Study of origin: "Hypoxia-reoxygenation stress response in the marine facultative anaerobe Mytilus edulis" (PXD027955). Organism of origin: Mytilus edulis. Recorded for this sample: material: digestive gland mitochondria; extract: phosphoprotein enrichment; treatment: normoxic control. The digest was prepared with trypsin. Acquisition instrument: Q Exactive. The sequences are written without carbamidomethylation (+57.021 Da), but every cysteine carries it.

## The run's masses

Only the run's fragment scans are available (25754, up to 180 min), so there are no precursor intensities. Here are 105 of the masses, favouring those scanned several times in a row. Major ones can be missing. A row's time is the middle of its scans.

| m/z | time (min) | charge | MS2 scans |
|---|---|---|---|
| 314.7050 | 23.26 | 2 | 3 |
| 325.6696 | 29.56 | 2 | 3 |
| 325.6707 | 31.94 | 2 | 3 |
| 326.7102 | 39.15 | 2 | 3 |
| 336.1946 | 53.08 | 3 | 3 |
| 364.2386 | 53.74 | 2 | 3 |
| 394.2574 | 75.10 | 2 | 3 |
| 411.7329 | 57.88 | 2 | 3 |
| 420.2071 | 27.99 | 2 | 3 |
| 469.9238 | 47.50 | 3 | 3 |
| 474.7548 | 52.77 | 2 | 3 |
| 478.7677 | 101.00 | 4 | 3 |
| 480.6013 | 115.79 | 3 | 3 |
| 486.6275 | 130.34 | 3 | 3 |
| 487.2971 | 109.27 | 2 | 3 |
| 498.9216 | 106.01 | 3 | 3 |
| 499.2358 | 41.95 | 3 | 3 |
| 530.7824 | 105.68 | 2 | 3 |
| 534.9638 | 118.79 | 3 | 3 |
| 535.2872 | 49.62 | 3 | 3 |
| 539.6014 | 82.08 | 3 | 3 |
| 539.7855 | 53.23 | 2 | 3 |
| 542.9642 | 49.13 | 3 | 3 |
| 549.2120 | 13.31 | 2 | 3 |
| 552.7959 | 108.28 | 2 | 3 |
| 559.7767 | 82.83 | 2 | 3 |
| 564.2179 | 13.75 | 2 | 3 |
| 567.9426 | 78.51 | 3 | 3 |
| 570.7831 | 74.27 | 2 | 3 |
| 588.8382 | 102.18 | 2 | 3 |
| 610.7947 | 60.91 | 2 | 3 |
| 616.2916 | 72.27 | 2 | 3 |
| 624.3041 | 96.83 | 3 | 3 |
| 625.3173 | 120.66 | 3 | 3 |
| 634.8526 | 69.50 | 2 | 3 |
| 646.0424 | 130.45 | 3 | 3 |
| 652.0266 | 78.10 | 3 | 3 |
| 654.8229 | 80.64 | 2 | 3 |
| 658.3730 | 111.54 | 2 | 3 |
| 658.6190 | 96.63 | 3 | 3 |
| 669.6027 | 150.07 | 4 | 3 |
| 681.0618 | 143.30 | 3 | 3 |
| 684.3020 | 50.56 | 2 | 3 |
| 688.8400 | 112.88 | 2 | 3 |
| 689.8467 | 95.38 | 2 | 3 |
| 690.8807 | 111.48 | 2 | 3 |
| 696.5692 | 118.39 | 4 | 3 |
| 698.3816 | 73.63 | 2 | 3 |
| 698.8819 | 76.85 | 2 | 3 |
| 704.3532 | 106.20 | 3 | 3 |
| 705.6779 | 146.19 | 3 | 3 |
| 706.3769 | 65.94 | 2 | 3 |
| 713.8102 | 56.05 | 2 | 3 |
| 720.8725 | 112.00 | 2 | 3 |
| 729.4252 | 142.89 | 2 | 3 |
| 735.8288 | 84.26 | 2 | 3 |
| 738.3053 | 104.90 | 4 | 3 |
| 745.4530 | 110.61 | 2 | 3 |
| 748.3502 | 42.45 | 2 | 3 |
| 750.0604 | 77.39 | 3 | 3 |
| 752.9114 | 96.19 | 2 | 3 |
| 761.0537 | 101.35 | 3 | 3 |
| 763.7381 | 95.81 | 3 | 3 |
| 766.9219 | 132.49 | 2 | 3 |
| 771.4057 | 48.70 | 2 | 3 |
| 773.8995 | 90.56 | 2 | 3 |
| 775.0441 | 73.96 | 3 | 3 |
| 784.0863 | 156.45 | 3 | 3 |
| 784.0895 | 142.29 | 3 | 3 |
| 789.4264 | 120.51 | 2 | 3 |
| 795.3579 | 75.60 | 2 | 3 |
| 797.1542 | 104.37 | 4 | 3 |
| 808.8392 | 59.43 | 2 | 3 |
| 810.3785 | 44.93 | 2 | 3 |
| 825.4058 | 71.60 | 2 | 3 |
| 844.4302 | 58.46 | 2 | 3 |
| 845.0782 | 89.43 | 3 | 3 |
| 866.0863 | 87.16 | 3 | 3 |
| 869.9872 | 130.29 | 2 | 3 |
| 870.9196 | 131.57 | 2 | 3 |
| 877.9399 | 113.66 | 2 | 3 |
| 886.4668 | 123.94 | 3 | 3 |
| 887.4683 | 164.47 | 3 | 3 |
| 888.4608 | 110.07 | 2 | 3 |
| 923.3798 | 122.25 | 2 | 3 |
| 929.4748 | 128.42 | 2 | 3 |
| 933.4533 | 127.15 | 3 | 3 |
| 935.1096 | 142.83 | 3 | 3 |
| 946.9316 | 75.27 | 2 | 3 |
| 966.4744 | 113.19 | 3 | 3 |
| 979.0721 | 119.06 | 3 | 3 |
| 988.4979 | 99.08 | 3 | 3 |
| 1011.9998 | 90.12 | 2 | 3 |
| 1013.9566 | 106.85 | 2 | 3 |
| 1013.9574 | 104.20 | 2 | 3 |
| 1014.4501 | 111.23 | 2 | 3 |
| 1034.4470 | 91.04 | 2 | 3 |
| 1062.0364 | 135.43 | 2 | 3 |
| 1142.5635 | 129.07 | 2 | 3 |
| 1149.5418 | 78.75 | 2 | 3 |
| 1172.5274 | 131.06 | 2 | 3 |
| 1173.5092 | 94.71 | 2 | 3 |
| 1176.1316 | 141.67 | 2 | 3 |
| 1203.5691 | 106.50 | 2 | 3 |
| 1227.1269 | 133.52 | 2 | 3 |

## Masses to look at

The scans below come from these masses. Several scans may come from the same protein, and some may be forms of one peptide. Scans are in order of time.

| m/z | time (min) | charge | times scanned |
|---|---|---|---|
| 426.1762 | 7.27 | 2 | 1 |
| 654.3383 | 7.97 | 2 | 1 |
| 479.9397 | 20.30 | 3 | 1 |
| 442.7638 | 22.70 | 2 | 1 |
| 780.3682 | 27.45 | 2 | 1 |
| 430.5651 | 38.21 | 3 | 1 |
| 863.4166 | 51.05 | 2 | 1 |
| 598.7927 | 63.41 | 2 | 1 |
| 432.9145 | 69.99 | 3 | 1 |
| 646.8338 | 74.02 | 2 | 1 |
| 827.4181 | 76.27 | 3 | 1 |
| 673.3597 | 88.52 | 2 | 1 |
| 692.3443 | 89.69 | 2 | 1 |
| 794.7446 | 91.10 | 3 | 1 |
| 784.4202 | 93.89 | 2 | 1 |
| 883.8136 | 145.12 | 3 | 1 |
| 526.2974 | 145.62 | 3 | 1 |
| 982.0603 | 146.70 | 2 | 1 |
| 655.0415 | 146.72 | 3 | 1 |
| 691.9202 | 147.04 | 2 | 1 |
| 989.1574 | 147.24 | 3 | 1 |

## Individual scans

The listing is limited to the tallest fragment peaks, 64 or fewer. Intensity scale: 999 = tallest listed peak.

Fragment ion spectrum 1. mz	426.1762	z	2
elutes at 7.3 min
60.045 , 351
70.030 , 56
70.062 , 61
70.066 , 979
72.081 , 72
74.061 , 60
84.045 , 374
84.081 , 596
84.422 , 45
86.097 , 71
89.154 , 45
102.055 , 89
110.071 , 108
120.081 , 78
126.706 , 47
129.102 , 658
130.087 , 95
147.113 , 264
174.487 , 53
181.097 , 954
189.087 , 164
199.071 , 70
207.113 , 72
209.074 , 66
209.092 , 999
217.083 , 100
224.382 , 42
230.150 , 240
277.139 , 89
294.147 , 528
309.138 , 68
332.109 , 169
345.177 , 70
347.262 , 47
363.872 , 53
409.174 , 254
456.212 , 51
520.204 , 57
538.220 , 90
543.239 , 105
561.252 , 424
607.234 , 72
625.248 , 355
Annotated peaks: y1 (147.113), y2 (294.147), y3 (409.174), y4 (538.220), y5 (625.248), y1-H2O (129.102), y1-NH3 (130.087), y2-CH4SO (230.150), y3-CH4SO (345.177), y4-H2O (520.204), y5-CH4SO (561.252), y5-H2O (607.234), b2-H2O (209.092), a1 (102.055), int(SE-CO) (189.087), int(SE-H2O) (199.071), int(SE) (217.083), int(SED) (332.109), imm. S (60.045), imm. P (70.066), imm. E-H2O (84.045), imm. K-NH3 (84.081)
Candidates, best first:
- EPSEDM(+15.99)K: 99%

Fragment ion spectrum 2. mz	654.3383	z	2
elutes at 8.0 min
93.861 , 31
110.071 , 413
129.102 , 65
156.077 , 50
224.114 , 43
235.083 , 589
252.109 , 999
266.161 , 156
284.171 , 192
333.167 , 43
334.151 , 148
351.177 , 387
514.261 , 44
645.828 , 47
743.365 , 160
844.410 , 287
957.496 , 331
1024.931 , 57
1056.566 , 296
Annotated peaks: y2 (284.171), y4 (514.261), y6 (743.365), y7 (844.410), y8 (957.496), y9 (1056.566), b2 (252.109), b3 (351.177), y1-H2O (129.102), y2-H2O (266.161), b2-NH3 (235.083), b3-H2O (333.167), b3-NH3 (334.151), a2 (224.114), parent-NH3++ (645.828), imm. H (110.071)
Candidates, best first:
- NHVITTQTEHK: 99%

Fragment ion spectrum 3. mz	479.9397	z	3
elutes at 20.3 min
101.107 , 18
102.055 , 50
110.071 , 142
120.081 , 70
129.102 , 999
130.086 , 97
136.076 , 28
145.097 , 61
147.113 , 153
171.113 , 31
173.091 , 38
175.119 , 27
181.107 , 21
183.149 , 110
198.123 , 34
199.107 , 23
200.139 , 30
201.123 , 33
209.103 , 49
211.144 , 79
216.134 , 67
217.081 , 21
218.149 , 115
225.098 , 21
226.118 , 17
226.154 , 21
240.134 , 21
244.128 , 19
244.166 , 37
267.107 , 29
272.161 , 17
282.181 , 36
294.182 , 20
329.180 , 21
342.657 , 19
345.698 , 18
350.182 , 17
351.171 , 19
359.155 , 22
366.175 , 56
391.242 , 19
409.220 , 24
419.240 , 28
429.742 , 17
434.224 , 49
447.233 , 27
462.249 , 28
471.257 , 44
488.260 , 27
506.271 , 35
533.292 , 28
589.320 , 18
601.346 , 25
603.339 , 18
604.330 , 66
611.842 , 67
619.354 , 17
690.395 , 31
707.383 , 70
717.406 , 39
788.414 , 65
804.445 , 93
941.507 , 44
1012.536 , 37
Annotated peaks: y1 (147.113), y2 (218.149), y4 (434.224), y5 (533.292), y6 (604.330), y7 (717.406), y8 (804.445), y9 (941.507), y9++ (471.257), y10 (1012.536), y12++ (611.842), b2 (216.134), y1-H2O (129.102), y1-NH3 (130.086), y2-H2O (200.139), y2-NH3 (201.123), y3-H2O (329.180), y4-NH3++ (209.103), y9-H2O++ (462.249), b2-H2O (198.123), b2-NH3 (199.107), int(SIA) (272.161), int(PLA) (282.181), int(LAHS) (409.220), int(PLAH) (419.240), int(PLAHS) (506.271), int(PLAHSI) (619.354), imm. K (101.107), imm. E (102.055), imm. H (110.071)
Candidates, best first:
- SKPLAHSIAVSEAK: 99%

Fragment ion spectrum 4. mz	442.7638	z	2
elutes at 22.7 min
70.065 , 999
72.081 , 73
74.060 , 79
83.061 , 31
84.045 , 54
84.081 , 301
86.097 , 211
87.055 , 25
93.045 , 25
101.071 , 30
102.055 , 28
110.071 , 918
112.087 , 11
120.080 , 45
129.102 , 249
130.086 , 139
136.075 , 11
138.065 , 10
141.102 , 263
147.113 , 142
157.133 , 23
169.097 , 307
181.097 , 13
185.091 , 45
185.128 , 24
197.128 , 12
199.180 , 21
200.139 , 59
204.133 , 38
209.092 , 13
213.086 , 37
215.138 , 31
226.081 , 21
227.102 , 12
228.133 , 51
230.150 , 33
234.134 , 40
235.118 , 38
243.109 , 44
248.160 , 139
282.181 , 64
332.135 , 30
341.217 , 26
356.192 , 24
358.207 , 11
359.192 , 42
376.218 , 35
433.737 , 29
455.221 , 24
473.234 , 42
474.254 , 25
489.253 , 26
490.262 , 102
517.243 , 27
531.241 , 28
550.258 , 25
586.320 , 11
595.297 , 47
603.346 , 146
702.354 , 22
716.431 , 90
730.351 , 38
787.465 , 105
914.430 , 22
Annotated peaks: y1 (147.113), y2 (248.160), y3 (376.218), y4 (490.262), y5 (603.346), y6 (716.431), y7 (787.465), b2 (169.097), b3 (282.181), y1-H2O (129.102), y1-NH3 (130.086), y2-H2O (230.150), y3-H2O (358.207), y3-NH3 (359.192), y4-NH3 (473.234), y5-NH3 (586.320), a2 (141.102), int(AI-CO) (157.133), int(AI) (185.128), int(IN-CO) (200.139), int(IN) (228.133), int(NQ) (243.109), int(IIN) (341.217), int(INQ) (356.192), imm. P (70.065), imm. T (74.060), imm. Q-NH3 (84.045), imm. K-NH3 (84.081), imm. L/I (86.097), imm. N (87.055), imm. Q (101.071)
Candidates, best first:
- PAIINQTK: 99%

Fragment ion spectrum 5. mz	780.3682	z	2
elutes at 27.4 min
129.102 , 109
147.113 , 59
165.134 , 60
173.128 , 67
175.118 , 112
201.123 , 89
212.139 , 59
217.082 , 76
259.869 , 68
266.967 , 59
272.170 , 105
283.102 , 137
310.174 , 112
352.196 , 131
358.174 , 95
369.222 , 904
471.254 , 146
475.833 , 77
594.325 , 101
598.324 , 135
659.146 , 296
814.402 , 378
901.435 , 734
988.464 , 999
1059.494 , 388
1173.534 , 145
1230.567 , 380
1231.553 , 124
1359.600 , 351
Annotated peaks: y1 (175.118), y2 (272.170), y3 (369.222), y5 (598.324), y7 (814.402), y8 (901.435), y9 (988.464), y10 (1059.494), y11 (1173.534), y12 (1230.567), y13 (1359.600), b2 (201.123), y3-NH3 (352.196), a2 (173.128), int(SE) (217.082)
Candidates, best first:
- ISEGNASSSETQPPR: 99%

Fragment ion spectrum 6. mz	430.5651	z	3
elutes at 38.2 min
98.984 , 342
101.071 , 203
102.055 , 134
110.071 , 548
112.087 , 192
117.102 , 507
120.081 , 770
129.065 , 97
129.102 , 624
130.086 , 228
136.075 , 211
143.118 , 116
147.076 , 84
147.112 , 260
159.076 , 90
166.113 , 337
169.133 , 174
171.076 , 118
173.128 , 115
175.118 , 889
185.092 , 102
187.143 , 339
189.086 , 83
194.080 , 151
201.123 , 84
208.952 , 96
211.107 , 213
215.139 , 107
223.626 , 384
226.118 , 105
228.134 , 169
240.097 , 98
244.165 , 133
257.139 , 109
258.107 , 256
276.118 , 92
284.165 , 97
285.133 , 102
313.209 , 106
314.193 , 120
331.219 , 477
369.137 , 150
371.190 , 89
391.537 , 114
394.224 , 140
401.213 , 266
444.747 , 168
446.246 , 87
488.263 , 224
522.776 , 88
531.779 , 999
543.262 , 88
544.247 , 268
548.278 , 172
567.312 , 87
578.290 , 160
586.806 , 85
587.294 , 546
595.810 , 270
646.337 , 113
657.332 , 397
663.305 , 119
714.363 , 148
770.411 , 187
Annotated peaks: y1 (175.118), y2 (331.219), y2++ (166.113), y3 (446.246), y3++ (223.626), y6++ (394.224), y7++ (444.747), y8++ (488.263), y9++ (531.779), y10++ (595.810), b2 (228.134), y2-H2O (313.209), y2-NH3 (314.193), y4-H2O (543.262), y4-NH3 (544.247), y5-NH3 (657.332), y6-NH3 (770.411), y9-H2O++ (522.776), y10-H2O++ (586.806), y10-NH3++ (587.294), b2-NH3 (211.107), int(ST-H2O) (171.076), int(TL-CO) (187.143), int(ST) (189.086), int(TL) (215.139), int(SST-H2O) (258.107), int(SST) (276.118), imm. Q (101.071), imm. R-NH3 (112.087)
Candidates, best first:
- VQSSTLLDDRR: 99%

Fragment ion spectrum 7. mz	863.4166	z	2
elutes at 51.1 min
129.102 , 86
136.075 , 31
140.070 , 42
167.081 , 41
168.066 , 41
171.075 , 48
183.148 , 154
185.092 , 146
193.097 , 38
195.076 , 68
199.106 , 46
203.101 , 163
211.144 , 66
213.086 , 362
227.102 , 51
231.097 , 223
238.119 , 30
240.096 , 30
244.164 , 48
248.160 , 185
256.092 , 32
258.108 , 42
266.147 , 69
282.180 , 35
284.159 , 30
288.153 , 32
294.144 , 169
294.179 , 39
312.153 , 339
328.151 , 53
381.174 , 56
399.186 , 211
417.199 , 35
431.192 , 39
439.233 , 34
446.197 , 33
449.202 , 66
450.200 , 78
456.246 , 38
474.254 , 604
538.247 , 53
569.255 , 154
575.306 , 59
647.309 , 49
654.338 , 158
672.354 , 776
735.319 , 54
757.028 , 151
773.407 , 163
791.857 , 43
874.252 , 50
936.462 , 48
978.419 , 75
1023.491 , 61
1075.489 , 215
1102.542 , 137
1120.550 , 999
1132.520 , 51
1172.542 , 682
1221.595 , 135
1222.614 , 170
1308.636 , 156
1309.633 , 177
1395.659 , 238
Annotated peaks: y2 (248.160), y4 (474.254), y5 (575.306), y6 (672.354), y7 (773.407), y8 (936.462), y9 (1023.491), y10 (1120.550), y11 (1221.595), y12 (1308.636), y13 (1395.659), b2 (231.097), b4 (417.199), y1-H2O (129.102), y4-H2O (456.246), y6-H2O (654.338), y10-H2O (1102.542), b2-H2O (213.086), b3-H2O (312.153), b4-H2O (399.186), b11-H2O (1132.520), a2 (203.101), int(PS-H2O) (167.081), int(PS) (185.092), int(TP) (199.106), int(PE) (227.102), int(TVS) (288.153), int(TPE) (328.151), int(TPSY) (449.202), imm. Y (136.075), y12 isotope (1309.633)
Candidates, best first:
- ETVSSTPSYTPTPETK picked at isotope +1: 99%

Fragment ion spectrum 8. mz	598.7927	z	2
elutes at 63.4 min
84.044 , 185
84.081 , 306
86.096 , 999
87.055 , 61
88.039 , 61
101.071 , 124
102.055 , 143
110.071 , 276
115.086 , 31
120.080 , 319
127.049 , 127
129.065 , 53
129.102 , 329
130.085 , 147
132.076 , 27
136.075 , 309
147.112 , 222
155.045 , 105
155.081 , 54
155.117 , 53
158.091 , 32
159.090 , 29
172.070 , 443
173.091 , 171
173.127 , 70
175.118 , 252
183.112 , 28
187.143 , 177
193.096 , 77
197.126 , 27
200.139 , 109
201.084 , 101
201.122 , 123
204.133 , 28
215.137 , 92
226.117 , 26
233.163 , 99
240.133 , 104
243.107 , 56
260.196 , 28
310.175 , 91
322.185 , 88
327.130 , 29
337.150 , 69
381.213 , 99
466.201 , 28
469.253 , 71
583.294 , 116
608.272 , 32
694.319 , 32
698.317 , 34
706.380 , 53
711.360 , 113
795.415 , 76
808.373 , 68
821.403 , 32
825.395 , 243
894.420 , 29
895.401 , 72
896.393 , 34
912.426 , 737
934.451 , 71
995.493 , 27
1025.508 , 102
Annotated peaks: y1 (175.118), y2 (322.185), y3 (469.253), y4 (583.294), y5 (711.360), y6 (825.395), y7 (912.426), y8 (1025.508), b2 (172.070), y1-NH3 (158.091), y6-NH3 (808.373), y7-H2O (894.420), y7-NH3 (895.401), b2-NH3 (155.045), int(IS-CO) (173.127), int(IS-H2O) (183.112), int(IS) (201.122), int(NQ) (243.107), imm. Q-NH3 (84.044), imm. L/I (86.096), imm. N (87.055), imm. Q (101.071), imm. F (120.080)
Candidates, best first:
- GNISNQNFFR: 99%

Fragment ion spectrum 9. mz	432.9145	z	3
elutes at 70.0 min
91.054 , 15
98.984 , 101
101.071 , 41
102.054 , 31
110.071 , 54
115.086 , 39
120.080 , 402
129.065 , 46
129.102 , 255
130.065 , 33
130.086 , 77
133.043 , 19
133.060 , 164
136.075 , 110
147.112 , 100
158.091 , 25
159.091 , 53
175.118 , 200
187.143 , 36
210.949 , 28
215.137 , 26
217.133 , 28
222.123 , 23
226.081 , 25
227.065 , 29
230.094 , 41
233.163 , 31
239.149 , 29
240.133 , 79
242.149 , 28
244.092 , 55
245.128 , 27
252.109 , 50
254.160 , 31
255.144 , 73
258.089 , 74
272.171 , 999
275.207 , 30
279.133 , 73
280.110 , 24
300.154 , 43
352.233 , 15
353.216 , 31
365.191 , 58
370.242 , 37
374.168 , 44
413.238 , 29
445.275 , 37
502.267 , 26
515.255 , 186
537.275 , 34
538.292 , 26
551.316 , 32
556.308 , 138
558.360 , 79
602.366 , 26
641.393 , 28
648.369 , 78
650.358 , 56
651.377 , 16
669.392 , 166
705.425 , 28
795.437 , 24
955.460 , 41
Annotated peaks: y1 (175.118), y2 (272.171), y5 (515.255), b3 (370.242), b5 (556.308), b6 (669.392), y1-NH3 (158.091), y2-H2O (254.160), y2-NH3 (255.144), b2-H2O (239.149), b2-NH3 (240.133), b2-H2O++ (120.080), b3-H2O (352.233), b3-NH3 (353.216), b5-H2O (538.292), b6-H2O (651.377), a6 (641.393), int(GA) (129.065), int(QI) (242.149), int(GAD) (244.092), int(IAD) (300.154), int(IADL) (413.238), imm. Q (101.071)
Candidates, best first:
- KQIADLIGADPR: 99%

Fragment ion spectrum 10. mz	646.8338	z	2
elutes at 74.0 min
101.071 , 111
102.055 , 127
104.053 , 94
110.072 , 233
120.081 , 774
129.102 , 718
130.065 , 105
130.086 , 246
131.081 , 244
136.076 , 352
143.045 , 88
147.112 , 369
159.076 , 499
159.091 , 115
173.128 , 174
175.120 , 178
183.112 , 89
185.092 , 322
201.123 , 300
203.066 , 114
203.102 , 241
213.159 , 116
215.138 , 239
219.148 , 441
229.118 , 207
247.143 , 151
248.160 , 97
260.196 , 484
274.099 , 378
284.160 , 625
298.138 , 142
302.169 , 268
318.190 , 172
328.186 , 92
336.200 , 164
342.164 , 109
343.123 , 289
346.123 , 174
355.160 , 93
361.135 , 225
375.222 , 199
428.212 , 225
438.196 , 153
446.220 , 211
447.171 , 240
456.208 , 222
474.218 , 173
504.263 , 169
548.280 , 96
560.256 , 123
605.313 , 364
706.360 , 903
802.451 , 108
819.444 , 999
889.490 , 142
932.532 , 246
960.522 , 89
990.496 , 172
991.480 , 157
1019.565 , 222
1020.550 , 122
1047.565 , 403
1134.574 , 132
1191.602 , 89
Annotated peaks: y1 (147.112), y2 (260.196), y3 (375.222), y4 (504.263), y5 (605.313), y6 (706.360), y7 (819.444), y8 (932.532), y9 (1019.565), y10 (1134.574), y11 (1191.602), b2 (159.076), b3 (274.099), b4 (361.135), b5 (474.218), y1-H2O (129.102), y1-NH3 (130.086), b4-H2O (343.123), b5-H2O (456.208), a2 (131.081), a5 (446.220), int(SL-CO) (173.128), int(SL-H2O) (183.112), int(TT-H2O) (185.092), int(SL) (201.123), int(DS) (203.066), int(TT) (203.102), int(IT) (215.138), int(DL) (229.118), int(TED) (346.123), int(TTED) (447.171), imm. E (102.055)
Candidates, best first:
- TGDSLITTEDLK: 99%

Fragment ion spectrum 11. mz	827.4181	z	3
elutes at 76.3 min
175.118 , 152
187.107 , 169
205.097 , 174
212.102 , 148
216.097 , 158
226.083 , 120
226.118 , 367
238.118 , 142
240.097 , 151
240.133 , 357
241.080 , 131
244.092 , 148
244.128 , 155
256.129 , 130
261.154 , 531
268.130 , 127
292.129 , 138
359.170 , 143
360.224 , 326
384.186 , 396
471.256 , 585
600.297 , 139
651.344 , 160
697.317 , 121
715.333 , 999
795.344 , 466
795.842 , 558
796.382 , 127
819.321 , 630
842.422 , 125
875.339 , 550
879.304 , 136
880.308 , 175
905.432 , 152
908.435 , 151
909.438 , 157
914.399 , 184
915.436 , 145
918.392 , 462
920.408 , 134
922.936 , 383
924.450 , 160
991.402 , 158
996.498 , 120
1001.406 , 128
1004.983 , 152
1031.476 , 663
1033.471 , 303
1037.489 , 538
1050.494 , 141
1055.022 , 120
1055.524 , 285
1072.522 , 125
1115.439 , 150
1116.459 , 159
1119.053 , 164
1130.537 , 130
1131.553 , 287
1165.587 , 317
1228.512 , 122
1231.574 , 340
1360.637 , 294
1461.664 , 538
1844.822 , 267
Annotated peaks: y2 (261.154), y3 (360.224), y5 (651.344), y7 (908.435), y8 (1037.489), y9 (1165.587), y16++ (1004.983), b2 (244.092), b4 (471.256), b5 (600.297), b7 (842.422), b9 (1072.522), y2-NH3 (244.128), b2-H2O (226.083), a2 (216.097), y7 isotope (909.438)
Candidates, best first:
- NEKVELEETLEKEQEYQVNK picked at isotope +1: 99%

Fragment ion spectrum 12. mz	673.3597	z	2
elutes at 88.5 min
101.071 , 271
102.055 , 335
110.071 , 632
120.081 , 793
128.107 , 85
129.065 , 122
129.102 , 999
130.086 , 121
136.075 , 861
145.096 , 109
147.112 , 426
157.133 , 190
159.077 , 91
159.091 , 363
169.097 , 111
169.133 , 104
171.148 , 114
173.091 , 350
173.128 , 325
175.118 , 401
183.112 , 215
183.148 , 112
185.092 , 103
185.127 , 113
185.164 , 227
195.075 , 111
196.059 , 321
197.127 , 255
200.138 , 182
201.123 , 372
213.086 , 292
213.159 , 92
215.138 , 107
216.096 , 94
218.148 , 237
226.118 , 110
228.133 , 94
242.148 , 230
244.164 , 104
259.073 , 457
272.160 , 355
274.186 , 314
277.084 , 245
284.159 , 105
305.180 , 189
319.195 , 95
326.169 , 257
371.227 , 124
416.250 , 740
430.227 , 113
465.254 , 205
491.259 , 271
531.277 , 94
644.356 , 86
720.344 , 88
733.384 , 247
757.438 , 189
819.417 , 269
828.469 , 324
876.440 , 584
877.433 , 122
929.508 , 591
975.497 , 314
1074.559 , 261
Annotated peaks: y1 (147.112), y2 (218.148), y3 (319.195), y4 (416.250), y5 (531.277), y6 (644.356), y7 (757.438), y8 (828.469), b2 (277.084), y1-H2O (129.102), y1-NH3 (130.086), y2-H2O (200.138), y2-NH3 (201.123), b2-CH4SO (213.086), b2-H2O (259.073), b3-CH4SO (326.169), a1 (102.055), imm. Q (101.071)
Candidates, best first:
- EM(+15.99)LQALIDPTAK: 90%
Further peaks fit a co-eluting peptide: VTTNPVELWSAK/2 at m/z 672.86, with y3 (305.180), y4 (491.259), y6 (733.384), y8 (929.508)

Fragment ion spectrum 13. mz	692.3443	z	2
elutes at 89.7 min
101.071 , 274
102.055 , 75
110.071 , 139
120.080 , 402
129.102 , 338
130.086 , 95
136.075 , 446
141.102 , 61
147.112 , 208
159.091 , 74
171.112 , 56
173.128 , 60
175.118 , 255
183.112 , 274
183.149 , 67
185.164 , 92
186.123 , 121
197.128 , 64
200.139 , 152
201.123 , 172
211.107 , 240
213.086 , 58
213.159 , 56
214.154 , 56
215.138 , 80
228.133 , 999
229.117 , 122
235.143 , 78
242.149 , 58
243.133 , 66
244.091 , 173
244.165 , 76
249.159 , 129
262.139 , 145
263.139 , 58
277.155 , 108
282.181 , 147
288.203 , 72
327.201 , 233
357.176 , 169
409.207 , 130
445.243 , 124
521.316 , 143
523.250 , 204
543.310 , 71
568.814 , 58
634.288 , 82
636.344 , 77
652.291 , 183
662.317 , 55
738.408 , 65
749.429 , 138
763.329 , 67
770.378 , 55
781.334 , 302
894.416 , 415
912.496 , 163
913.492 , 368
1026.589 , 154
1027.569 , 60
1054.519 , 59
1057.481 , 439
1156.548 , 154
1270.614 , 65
Annotated peaks: y1 (147.112), y2 (262.139), y3 (409.207), y4 (523.250), y5 (652.291), y6 (781.334), y7 (894.416), y8 (1057.481), y9 (1156.548), b2 (228.133), b3 (327.201), y1-H2O (129.102), y1-NH3 (130.086), y6-H2O (763.329), b2-NH3 (211.107), a2 (200.139), int(LE-CO) (215.138), int(VY-CO) (235.143), int(LE) (243.133), int(EN) (244.091), int(YL-CO) (249.159), int(VY) (263.139), int(YL) (277.155), imm. E (102.055), imm. F (120.080), imm. Y (136.075)
Candidates, best first:
- LNVYLEENFDK: 99%
Further peaks fit a co-eluting peptide: IDQLYLDFAKR/2 at m/z 691.38, with y1 (175.118), b2 (229.117), b3 (357.176), y4 (521.316), y5 (636.344), y6 (749.429), y7 (912.496)

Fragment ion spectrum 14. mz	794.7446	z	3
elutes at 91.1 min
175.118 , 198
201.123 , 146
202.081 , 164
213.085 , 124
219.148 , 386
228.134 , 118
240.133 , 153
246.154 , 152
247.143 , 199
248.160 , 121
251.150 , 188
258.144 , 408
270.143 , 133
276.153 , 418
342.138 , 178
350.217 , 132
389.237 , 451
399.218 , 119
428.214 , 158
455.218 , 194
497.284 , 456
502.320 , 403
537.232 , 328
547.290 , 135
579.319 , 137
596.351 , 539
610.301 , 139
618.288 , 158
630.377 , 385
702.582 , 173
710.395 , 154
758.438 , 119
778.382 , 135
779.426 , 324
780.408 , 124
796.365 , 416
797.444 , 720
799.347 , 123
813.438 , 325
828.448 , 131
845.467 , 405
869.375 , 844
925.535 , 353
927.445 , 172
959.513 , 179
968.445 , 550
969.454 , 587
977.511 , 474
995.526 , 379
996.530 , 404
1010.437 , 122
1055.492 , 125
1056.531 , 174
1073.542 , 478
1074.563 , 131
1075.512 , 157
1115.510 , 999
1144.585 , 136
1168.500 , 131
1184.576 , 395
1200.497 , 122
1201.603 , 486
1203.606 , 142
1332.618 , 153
Annotated peaks: y2 (276.153), y3 (389.237), y4 (502.320), y5 (630.377), y6 (758.438), y7 (845.467), y8 (959.513), y9 (1073.542), y10 (1144.585), y11 (1201.603), b2 (247.143), b4 (497.284), b5 (596.351), b6 (710.395), b7++ (399.218), b9 (995.526), y2-H2O (258.144), y7-NH3 (828.448), y9-NH3 (1056.531), y11-NH3 (1184.576), b7-NH3 (780.408), b9-H2O (977.511), a2 (219.148), int(NS) (202.081), int(IH) (251.150), int(VIH) (350.217), b9 isotope (996.530)
Candidates, best first:
- FVIHVNSPTWGANNSQQLLEK: 99%

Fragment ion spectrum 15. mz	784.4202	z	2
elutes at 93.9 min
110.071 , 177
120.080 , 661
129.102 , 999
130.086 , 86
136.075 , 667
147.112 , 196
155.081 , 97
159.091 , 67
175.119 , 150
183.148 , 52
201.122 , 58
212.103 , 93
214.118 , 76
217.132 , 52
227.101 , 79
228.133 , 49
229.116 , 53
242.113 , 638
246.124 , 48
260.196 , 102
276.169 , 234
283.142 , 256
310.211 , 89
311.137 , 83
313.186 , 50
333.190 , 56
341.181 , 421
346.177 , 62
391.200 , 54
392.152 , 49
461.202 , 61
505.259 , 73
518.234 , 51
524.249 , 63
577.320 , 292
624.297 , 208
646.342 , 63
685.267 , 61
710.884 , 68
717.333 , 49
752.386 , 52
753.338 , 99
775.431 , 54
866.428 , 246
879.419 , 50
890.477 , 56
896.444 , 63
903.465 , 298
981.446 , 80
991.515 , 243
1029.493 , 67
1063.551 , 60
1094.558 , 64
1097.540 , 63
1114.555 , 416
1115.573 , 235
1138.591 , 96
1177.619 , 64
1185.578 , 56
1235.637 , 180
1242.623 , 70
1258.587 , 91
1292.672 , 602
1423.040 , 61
Annotated peaks: y1 (147.112), y2 (260.196), y8 (890.477), y10 (1138.591), y11 (1235.637), y12 (1292.672), y13++ (710.884), b2 (276.169), b3 (333.190), b9 (991.515), y1-H2O (129.102), y1-NH3 (130.086), int(PFT) (346.177), int(PFTD) (461.202), imm. F (120.080)
Candidates, best first:
- FKGPFTDVVTSELK: 99%

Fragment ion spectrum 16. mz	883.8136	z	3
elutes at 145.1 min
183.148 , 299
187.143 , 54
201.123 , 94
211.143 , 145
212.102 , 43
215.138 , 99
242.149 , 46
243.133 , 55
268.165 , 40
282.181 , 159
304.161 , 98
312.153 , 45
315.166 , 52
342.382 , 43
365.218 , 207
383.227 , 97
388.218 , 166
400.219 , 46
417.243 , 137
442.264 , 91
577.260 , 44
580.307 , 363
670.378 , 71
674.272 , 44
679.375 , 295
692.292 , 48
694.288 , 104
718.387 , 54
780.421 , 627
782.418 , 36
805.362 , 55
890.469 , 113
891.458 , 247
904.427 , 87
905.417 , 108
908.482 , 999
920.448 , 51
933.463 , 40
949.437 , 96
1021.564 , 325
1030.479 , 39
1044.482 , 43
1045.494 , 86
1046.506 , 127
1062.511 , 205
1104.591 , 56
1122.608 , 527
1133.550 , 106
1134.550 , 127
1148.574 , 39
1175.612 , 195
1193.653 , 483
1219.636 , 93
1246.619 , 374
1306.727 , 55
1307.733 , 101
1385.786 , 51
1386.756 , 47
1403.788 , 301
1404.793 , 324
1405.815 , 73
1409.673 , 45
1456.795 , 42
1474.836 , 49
Annotated peaks: y2 (304.161), y3 (417.243), y4 (580.307), y5 (679.375), y6 (780.421), y7 (908.482), y8 (1021.564), y9 (1122.608), y10 (1193.653), y11 (1306.727), y12 (1403.788), y13 (1474.836), b2 (201.123), b3 (315.166), b5 (577.260), b6 (692.292), b7 (805.362), b8 (933.463), b9 (1062.511), b11 (1246.619), y3-NH3 (400.219), y7-H2O (890.469), y7-NH3 (891.458), y9-H2O (1104.591), y12-H2O (1385.786), y12-NH3 (1386.756), b6-H2O (674.272), b9-H2O (1044.482), b9-NH3 (1045.494), int(PI-CO) (183.148), int(TL-CO) (187.143), int(PI) (211.143), int(TL) (215.138), int(LQ) (242.149), int(EL) (243.133), int(LAP) (282.181), int(PIAT) (383.227), int(KELA) (442.264), y12 isotope (1404.793)
Candidates, best first:
- ISNFDDLKELAPIATLQTVYLER: 99%

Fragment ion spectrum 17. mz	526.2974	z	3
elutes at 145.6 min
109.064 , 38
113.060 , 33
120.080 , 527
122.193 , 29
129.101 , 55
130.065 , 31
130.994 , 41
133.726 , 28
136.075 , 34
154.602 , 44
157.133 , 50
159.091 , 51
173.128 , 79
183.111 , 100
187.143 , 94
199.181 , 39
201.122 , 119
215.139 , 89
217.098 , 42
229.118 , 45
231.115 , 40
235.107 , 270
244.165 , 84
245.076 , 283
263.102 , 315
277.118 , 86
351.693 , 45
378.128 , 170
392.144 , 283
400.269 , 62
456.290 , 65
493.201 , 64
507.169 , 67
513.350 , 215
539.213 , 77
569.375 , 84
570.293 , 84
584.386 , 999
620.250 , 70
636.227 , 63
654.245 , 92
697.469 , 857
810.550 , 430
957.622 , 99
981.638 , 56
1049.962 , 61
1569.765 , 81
Annotated peaks: y2 (244.165), y3 (400.269), y4 (513.350), y5 (584.386), y6 (697.469), y7 (810.550), y8 (957.622), b2 (229.118), b5 (620.250), y1-H2O (129.101), a2 (201.122), int(DF-CO) (235.107), int(DE) (245.076), int(DF) (263.102), int(EF) (277.118), int(DFD) (378.128), int(FDE) (392.144), int(DFDE) (507.169), int(FDEF) (539.213), imm. F (120.080)
Candidates, best first:
- LDFDEFLIALRPK: 99%

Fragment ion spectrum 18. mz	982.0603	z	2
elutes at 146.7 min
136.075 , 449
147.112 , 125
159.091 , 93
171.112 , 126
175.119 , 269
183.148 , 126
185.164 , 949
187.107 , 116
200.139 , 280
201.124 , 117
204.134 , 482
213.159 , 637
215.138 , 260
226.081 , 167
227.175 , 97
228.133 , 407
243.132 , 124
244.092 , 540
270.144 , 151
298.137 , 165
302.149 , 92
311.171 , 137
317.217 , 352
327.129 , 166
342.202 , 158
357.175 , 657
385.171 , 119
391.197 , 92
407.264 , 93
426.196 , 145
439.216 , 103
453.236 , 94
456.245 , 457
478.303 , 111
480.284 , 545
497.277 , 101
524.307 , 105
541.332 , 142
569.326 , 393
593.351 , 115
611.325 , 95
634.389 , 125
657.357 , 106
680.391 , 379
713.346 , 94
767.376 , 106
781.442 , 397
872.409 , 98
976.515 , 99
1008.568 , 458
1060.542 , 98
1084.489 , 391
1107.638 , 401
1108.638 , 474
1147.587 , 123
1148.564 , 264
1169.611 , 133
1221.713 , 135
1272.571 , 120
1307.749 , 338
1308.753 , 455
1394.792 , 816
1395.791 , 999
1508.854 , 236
Annotated peaks: y1 (147.112), y2 (204.134), y3 (317.217), y4 (480.284), y6 (680.391), y7 (781.442), y9 (1008.568), y10 (1107.638), y12 (1307.749), y13 (1394.792), b2 (213.159), b3 (342.202), b4 (456.245), b5 (569.326), y2-NH3 (187.107), b4-NH3 (439.216), a2 (185.164), a5 (541.332), int(LG) (171.112), int(NI-CO) (200.139), int(IS) (201.124), int(LT) (215.138), int(EN-H2O) (226.081), int(NI) (228.133), int(IE) (243.132), int(EN) (244.092), int(IEN) (357.175), imm. Y (136.075), y10 isotope (1108.638), y12 isotope (1308.753), y13 isotope (1395.791)
Candidates, best first:
- VIENISSLVNLTSLYLGK: 99%

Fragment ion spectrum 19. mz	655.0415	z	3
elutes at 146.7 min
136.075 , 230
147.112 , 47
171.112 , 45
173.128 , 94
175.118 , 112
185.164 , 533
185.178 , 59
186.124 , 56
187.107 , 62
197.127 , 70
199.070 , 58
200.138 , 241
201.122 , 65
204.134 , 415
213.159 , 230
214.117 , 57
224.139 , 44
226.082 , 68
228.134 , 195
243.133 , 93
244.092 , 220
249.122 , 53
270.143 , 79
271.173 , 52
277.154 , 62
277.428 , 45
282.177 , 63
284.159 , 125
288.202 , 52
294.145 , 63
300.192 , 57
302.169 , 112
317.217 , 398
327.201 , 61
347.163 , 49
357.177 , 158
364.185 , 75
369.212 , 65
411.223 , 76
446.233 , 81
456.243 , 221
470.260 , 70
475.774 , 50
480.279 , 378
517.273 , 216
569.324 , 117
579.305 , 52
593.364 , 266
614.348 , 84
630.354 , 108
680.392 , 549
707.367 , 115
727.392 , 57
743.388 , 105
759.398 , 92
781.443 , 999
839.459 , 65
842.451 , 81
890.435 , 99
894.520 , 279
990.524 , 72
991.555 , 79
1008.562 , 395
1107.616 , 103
The same neutral mass as scan 18, at another charge and at about the same time. The peaks in common include scan 18's b5, y1, y2, y3, y4, y6, y7 and y9.
Annotated peaks: y1 (147.112), y2 (204.134), y3 (317.217), y4 (480.279), y5 (593.364), y6 (680.392), y7 (781.443), y8 (894.520), y9 (1008.562), b2 (213.159), b4 (456.243), b5 (569.324), b7 (743.388), y2-H2O (186.124), y2-NH3 (187.107), y3-NH3 (300.192), a2 (185.164), int(LG) (171.112), int(IS-CO) (173.128), int(NI-CO) (200.138), int(IS) (201.122), int(VN) (214.117), int(EN-H2O) (226.082), int(NI) (228.134), int(IE) (243.133), int(EN) (244.092), int(LY) (277.154), int(LTS-H2O) (284.159), int(LTS) (302.169), int(LVN) (327.201), int(IEN) (357.177), int(SLY) (364.185), int(IENI) (470.260), imm. Y (136.075)
Candidates, best first:
- VIENISSLVNLTSLYLGK: 99%

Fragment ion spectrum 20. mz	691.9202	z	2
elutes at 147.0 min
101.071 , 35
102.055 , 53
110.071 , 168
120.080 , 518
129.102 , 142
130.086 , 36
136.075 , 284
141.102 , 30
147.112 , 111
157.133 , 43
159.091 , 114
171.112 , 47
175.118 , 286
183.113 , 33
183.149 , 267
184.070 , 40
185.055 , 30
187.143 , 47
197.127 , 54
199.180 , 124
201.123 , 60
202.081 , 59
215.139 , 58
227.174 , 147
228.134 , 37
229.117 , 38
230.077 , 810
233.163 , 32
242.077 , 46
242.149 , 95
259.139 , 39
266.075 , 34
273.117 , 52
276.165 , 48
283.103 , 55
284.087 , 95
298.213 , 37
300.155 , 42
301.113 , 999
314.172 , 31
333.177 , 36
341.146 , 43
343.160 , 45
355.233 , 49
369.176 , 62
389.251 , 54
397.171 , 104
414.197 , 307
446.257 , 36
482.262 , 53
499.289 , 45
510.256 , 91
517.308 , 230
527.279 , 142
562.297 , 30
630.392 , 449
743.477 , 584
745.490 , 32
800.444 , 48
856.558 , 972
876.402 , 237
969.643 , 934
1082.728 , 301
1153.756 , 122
Annotated peaks: y1 (175.118), y2 (276.165), y3 (389.251), y4 (517.308), y5 (630.392), y6 (743.477), y7 (856.558), y8 (969.643), y9 (1082.728), y10 (1153.756), b2 (230.077), b3 (301.113), b4 (414.197), b5 (527.279), y2-NH3 (259.139), b3-H2O (283.103), b3-NH3 (284.087), b4-NH3 (397.171), b5-NH3 (510.256), a2 (202.081), a3 (273.117), a5 (499.289), int(LT-CO) (187.143), int(LT-H2O) (197.127), int(LL-CO) (199.180), int(LT) (215.139), int(LL) (227.174), int(IQ) (242.149), int(ALL) (298.213), int(DAL) (300.155), int(LIQ) (355.233), imm. Q (101.071)
Candidates, best first:
- NDALLLLIQLTR: 99%

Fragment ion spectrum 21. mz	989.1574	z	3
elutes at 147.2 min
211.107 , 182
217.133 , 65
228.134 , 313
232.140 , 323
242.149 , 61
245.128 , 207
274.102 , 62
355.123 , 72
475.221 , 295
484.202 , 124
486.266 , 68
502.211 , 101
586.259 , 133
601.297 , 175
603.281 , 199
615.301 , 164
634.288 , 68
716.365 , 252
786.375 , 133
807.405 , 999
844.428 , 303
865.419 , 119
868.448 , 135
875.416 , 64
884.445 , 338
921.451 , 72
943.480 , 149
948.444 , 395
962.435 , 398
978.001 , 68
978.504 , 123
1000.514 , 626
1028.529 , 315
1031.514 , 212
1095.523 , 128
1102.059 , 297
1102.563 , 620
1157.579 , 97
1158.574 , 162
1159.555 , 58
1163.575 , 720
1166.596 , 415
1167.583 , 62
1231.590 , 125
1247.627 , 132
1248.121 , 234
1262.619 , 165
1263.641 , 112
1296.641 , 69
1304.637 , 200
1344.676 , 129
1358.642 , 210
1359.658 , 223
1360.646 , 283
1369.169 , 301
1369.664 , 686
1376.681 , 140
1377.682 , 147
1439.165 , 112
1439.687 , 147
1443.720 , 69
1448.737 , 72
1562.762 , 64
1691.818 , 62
Annotated peaks: y2 (232.140), y5 (475.221), y6 (603.281), y7 (716.365), y8 (844.428), y9 (943.480), y10 (1000.514), y11 (1163.575), y13 (1376.681), y15 (1562.762), y16 (1691.818), b5 (502.211), b6 (615.301), y6-NH3 (586.259), y13-NH3 (1359.658), y22-H2O++ (1166.596), b2-H2O (211.107), b5-H2O (484.202), int(SDA) (274.102), y13 isotope (1377.682)
Candidates, best first:
- EVSDAISTLPFIQ(+0.98)DANVYGVQIQGADGR picked at isotope +1: 55%
- EVSDAISTLPFIQDANVYGVQIQGADGR picked at isotope +2: 20%
- EVSDAISTLPFIQDAN(+0.98)VYGVQIQGADGR picked at isotope +1: 15%

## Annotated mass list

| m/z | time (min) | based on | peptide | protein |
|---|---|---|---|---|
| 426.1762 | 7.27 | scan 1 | EPSEDM(+15.99)K | THD domain-containing protein (A0A8S3UIX5) |
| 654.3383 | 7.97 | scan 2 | NHVITTQTEHK | cysteine desulfurase (A0A8S3T4Y5) |
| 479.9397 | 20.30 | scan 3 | SKPLAHSIAVSEAK | long-chain-fatty-acid--CoA ligase (A0A8S3TI71) |
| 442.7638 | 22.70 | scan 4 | PAIINQTK | long-chain-fatty-acid--CoA ligase (A0A8S3TI71) |
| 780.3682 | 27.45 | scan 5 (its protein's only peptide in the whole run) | ISEGNASSSETQPPR | IDUA (A0A8S3PZ61) (rests on one peptide) |
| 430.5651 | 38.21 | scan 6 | VQSSTLLDDRR | General vesicular transport factor p115 (A0A8S3U061) |
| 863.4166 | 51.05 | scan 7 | ETVSSTPSYTPTPETK picked at isotope +1 | VAPA (A0A8S3PYA0) |
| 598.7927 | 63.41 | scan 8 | GNISNQNFFR | General vesicular transport factor p115 (A0A8S3U061) |
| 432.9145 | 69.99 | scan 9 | KQIADLIGADPR | cysteine desulfurase (A0A8S3T4Y5) |
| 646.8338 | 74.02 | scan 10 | TGDSLITTEDLK | Crustacean calcium-binding protein 23,Calcyphosin,Calcyphosin-like protein (A0A8S3V0H0) |
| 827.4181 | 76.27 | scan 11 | NEKVELEETLEKEQEYQVNK picked at isotope +1 | CCDC6 (A0A8S3UD39) |
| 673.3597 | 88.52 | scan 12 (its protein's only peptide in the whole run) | EM(+15.99)LQALIDPTAK | Very long-chain specific acyl-CoA dehydrogenase, mitochondrial (A0A8S3T6B8) (rests on one peptide) |
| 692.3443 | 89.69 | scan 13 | LNVYLEENFDK | THD domain-containing protein (A0A8S3UIX5) |
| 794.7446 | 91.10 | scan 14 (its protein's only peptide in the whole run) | FVIHVNSPTWGANNSQQLLEK | Histone H2A (A0A8S3PYD8) (rests on one peptide) |
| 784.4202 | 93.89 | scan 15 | FKGPFTDVVTSELK | VAPA (A0A8S3PYA0) |
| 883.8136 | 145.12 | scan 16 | ISNFDDLKELAPIATLQTVYLER | PPP1R7 (A0A8S3Q1M4) |
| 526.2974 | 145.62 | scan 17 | LDFDEFLIALRPK | Crustacean calcium-binding protein 23,Calcyphosin,Calcyphosin-like protein (A0A8S3V0H0) |
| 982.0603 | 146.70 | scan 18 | VIENISSLVNLTSLYLGK | PPP1R7 (A0A8S3Q1M4) |
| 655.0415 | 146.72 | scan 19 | VIENISSLVNLTSLYLGK | PPP1R7 (A0A8S3Q1M4) |
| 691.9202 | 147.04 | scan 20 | NDALLLLIQLTR | General vesicular transport factor p115 (A0A8S3U061) |
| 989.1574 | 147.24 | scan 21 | EVSDAISTLPFIQ(+0.98)DANVYGVQIQGADGR picked at isotope +1 (uncertain) | long-chain-fatty-acid--CoA ligase (A0A8S3TI71) |

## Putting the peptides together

- Scans 1 and 13: 2 peptides of THD domain-containing protein (MEDL_58070, A0A8S3UIX5). These scans cover residues 34-44 and 84-90 of its 227 residues.
- Scans 2 and 9: 2 peptides of cysteine desulfurase (MEDL_41806, A0A8S3T4Y5). These scans cover residues 110-121 and 149-159 of its 439 residues.
- Scans 3, 4 and 21: 3 peptides of long-chain-fatty-acid--CoA ligase (MEDL_45892, A0A8S3TI71). These scans cover residues 140-153, 236-243 and 467-494 of its 592 residues.
- Scans 6, 8 and 20: 3 peptides of General vesicular transport factor p115 (MEDL_51634, A0A8S3U061). These scans cover residues 30-40, 146-157 and 204-213 of its 884 residues.
- Scans 7 and 15: 2 peptides of VAPA (MEDL_3446, A0A8S3PYA0). These scans cover residues 16-29 and 174-189 of its 220 residues.
- Scans 10 and 17: 2 peptides of Crustacean calcium-binding protein 23,Calcyphosin,Calcyphosin-like protein (MEDL_58998, A0A8S3V0H0). These scans cover residues 121-133 and 152-163 of its 233 residues.
- Scans 16, 18 and 19: 2 peptides of PPP1R7 (MEDL_3825, A0A8S3Q1M4). These scans cover residues 97-114 and 205-227 of its 262 residues.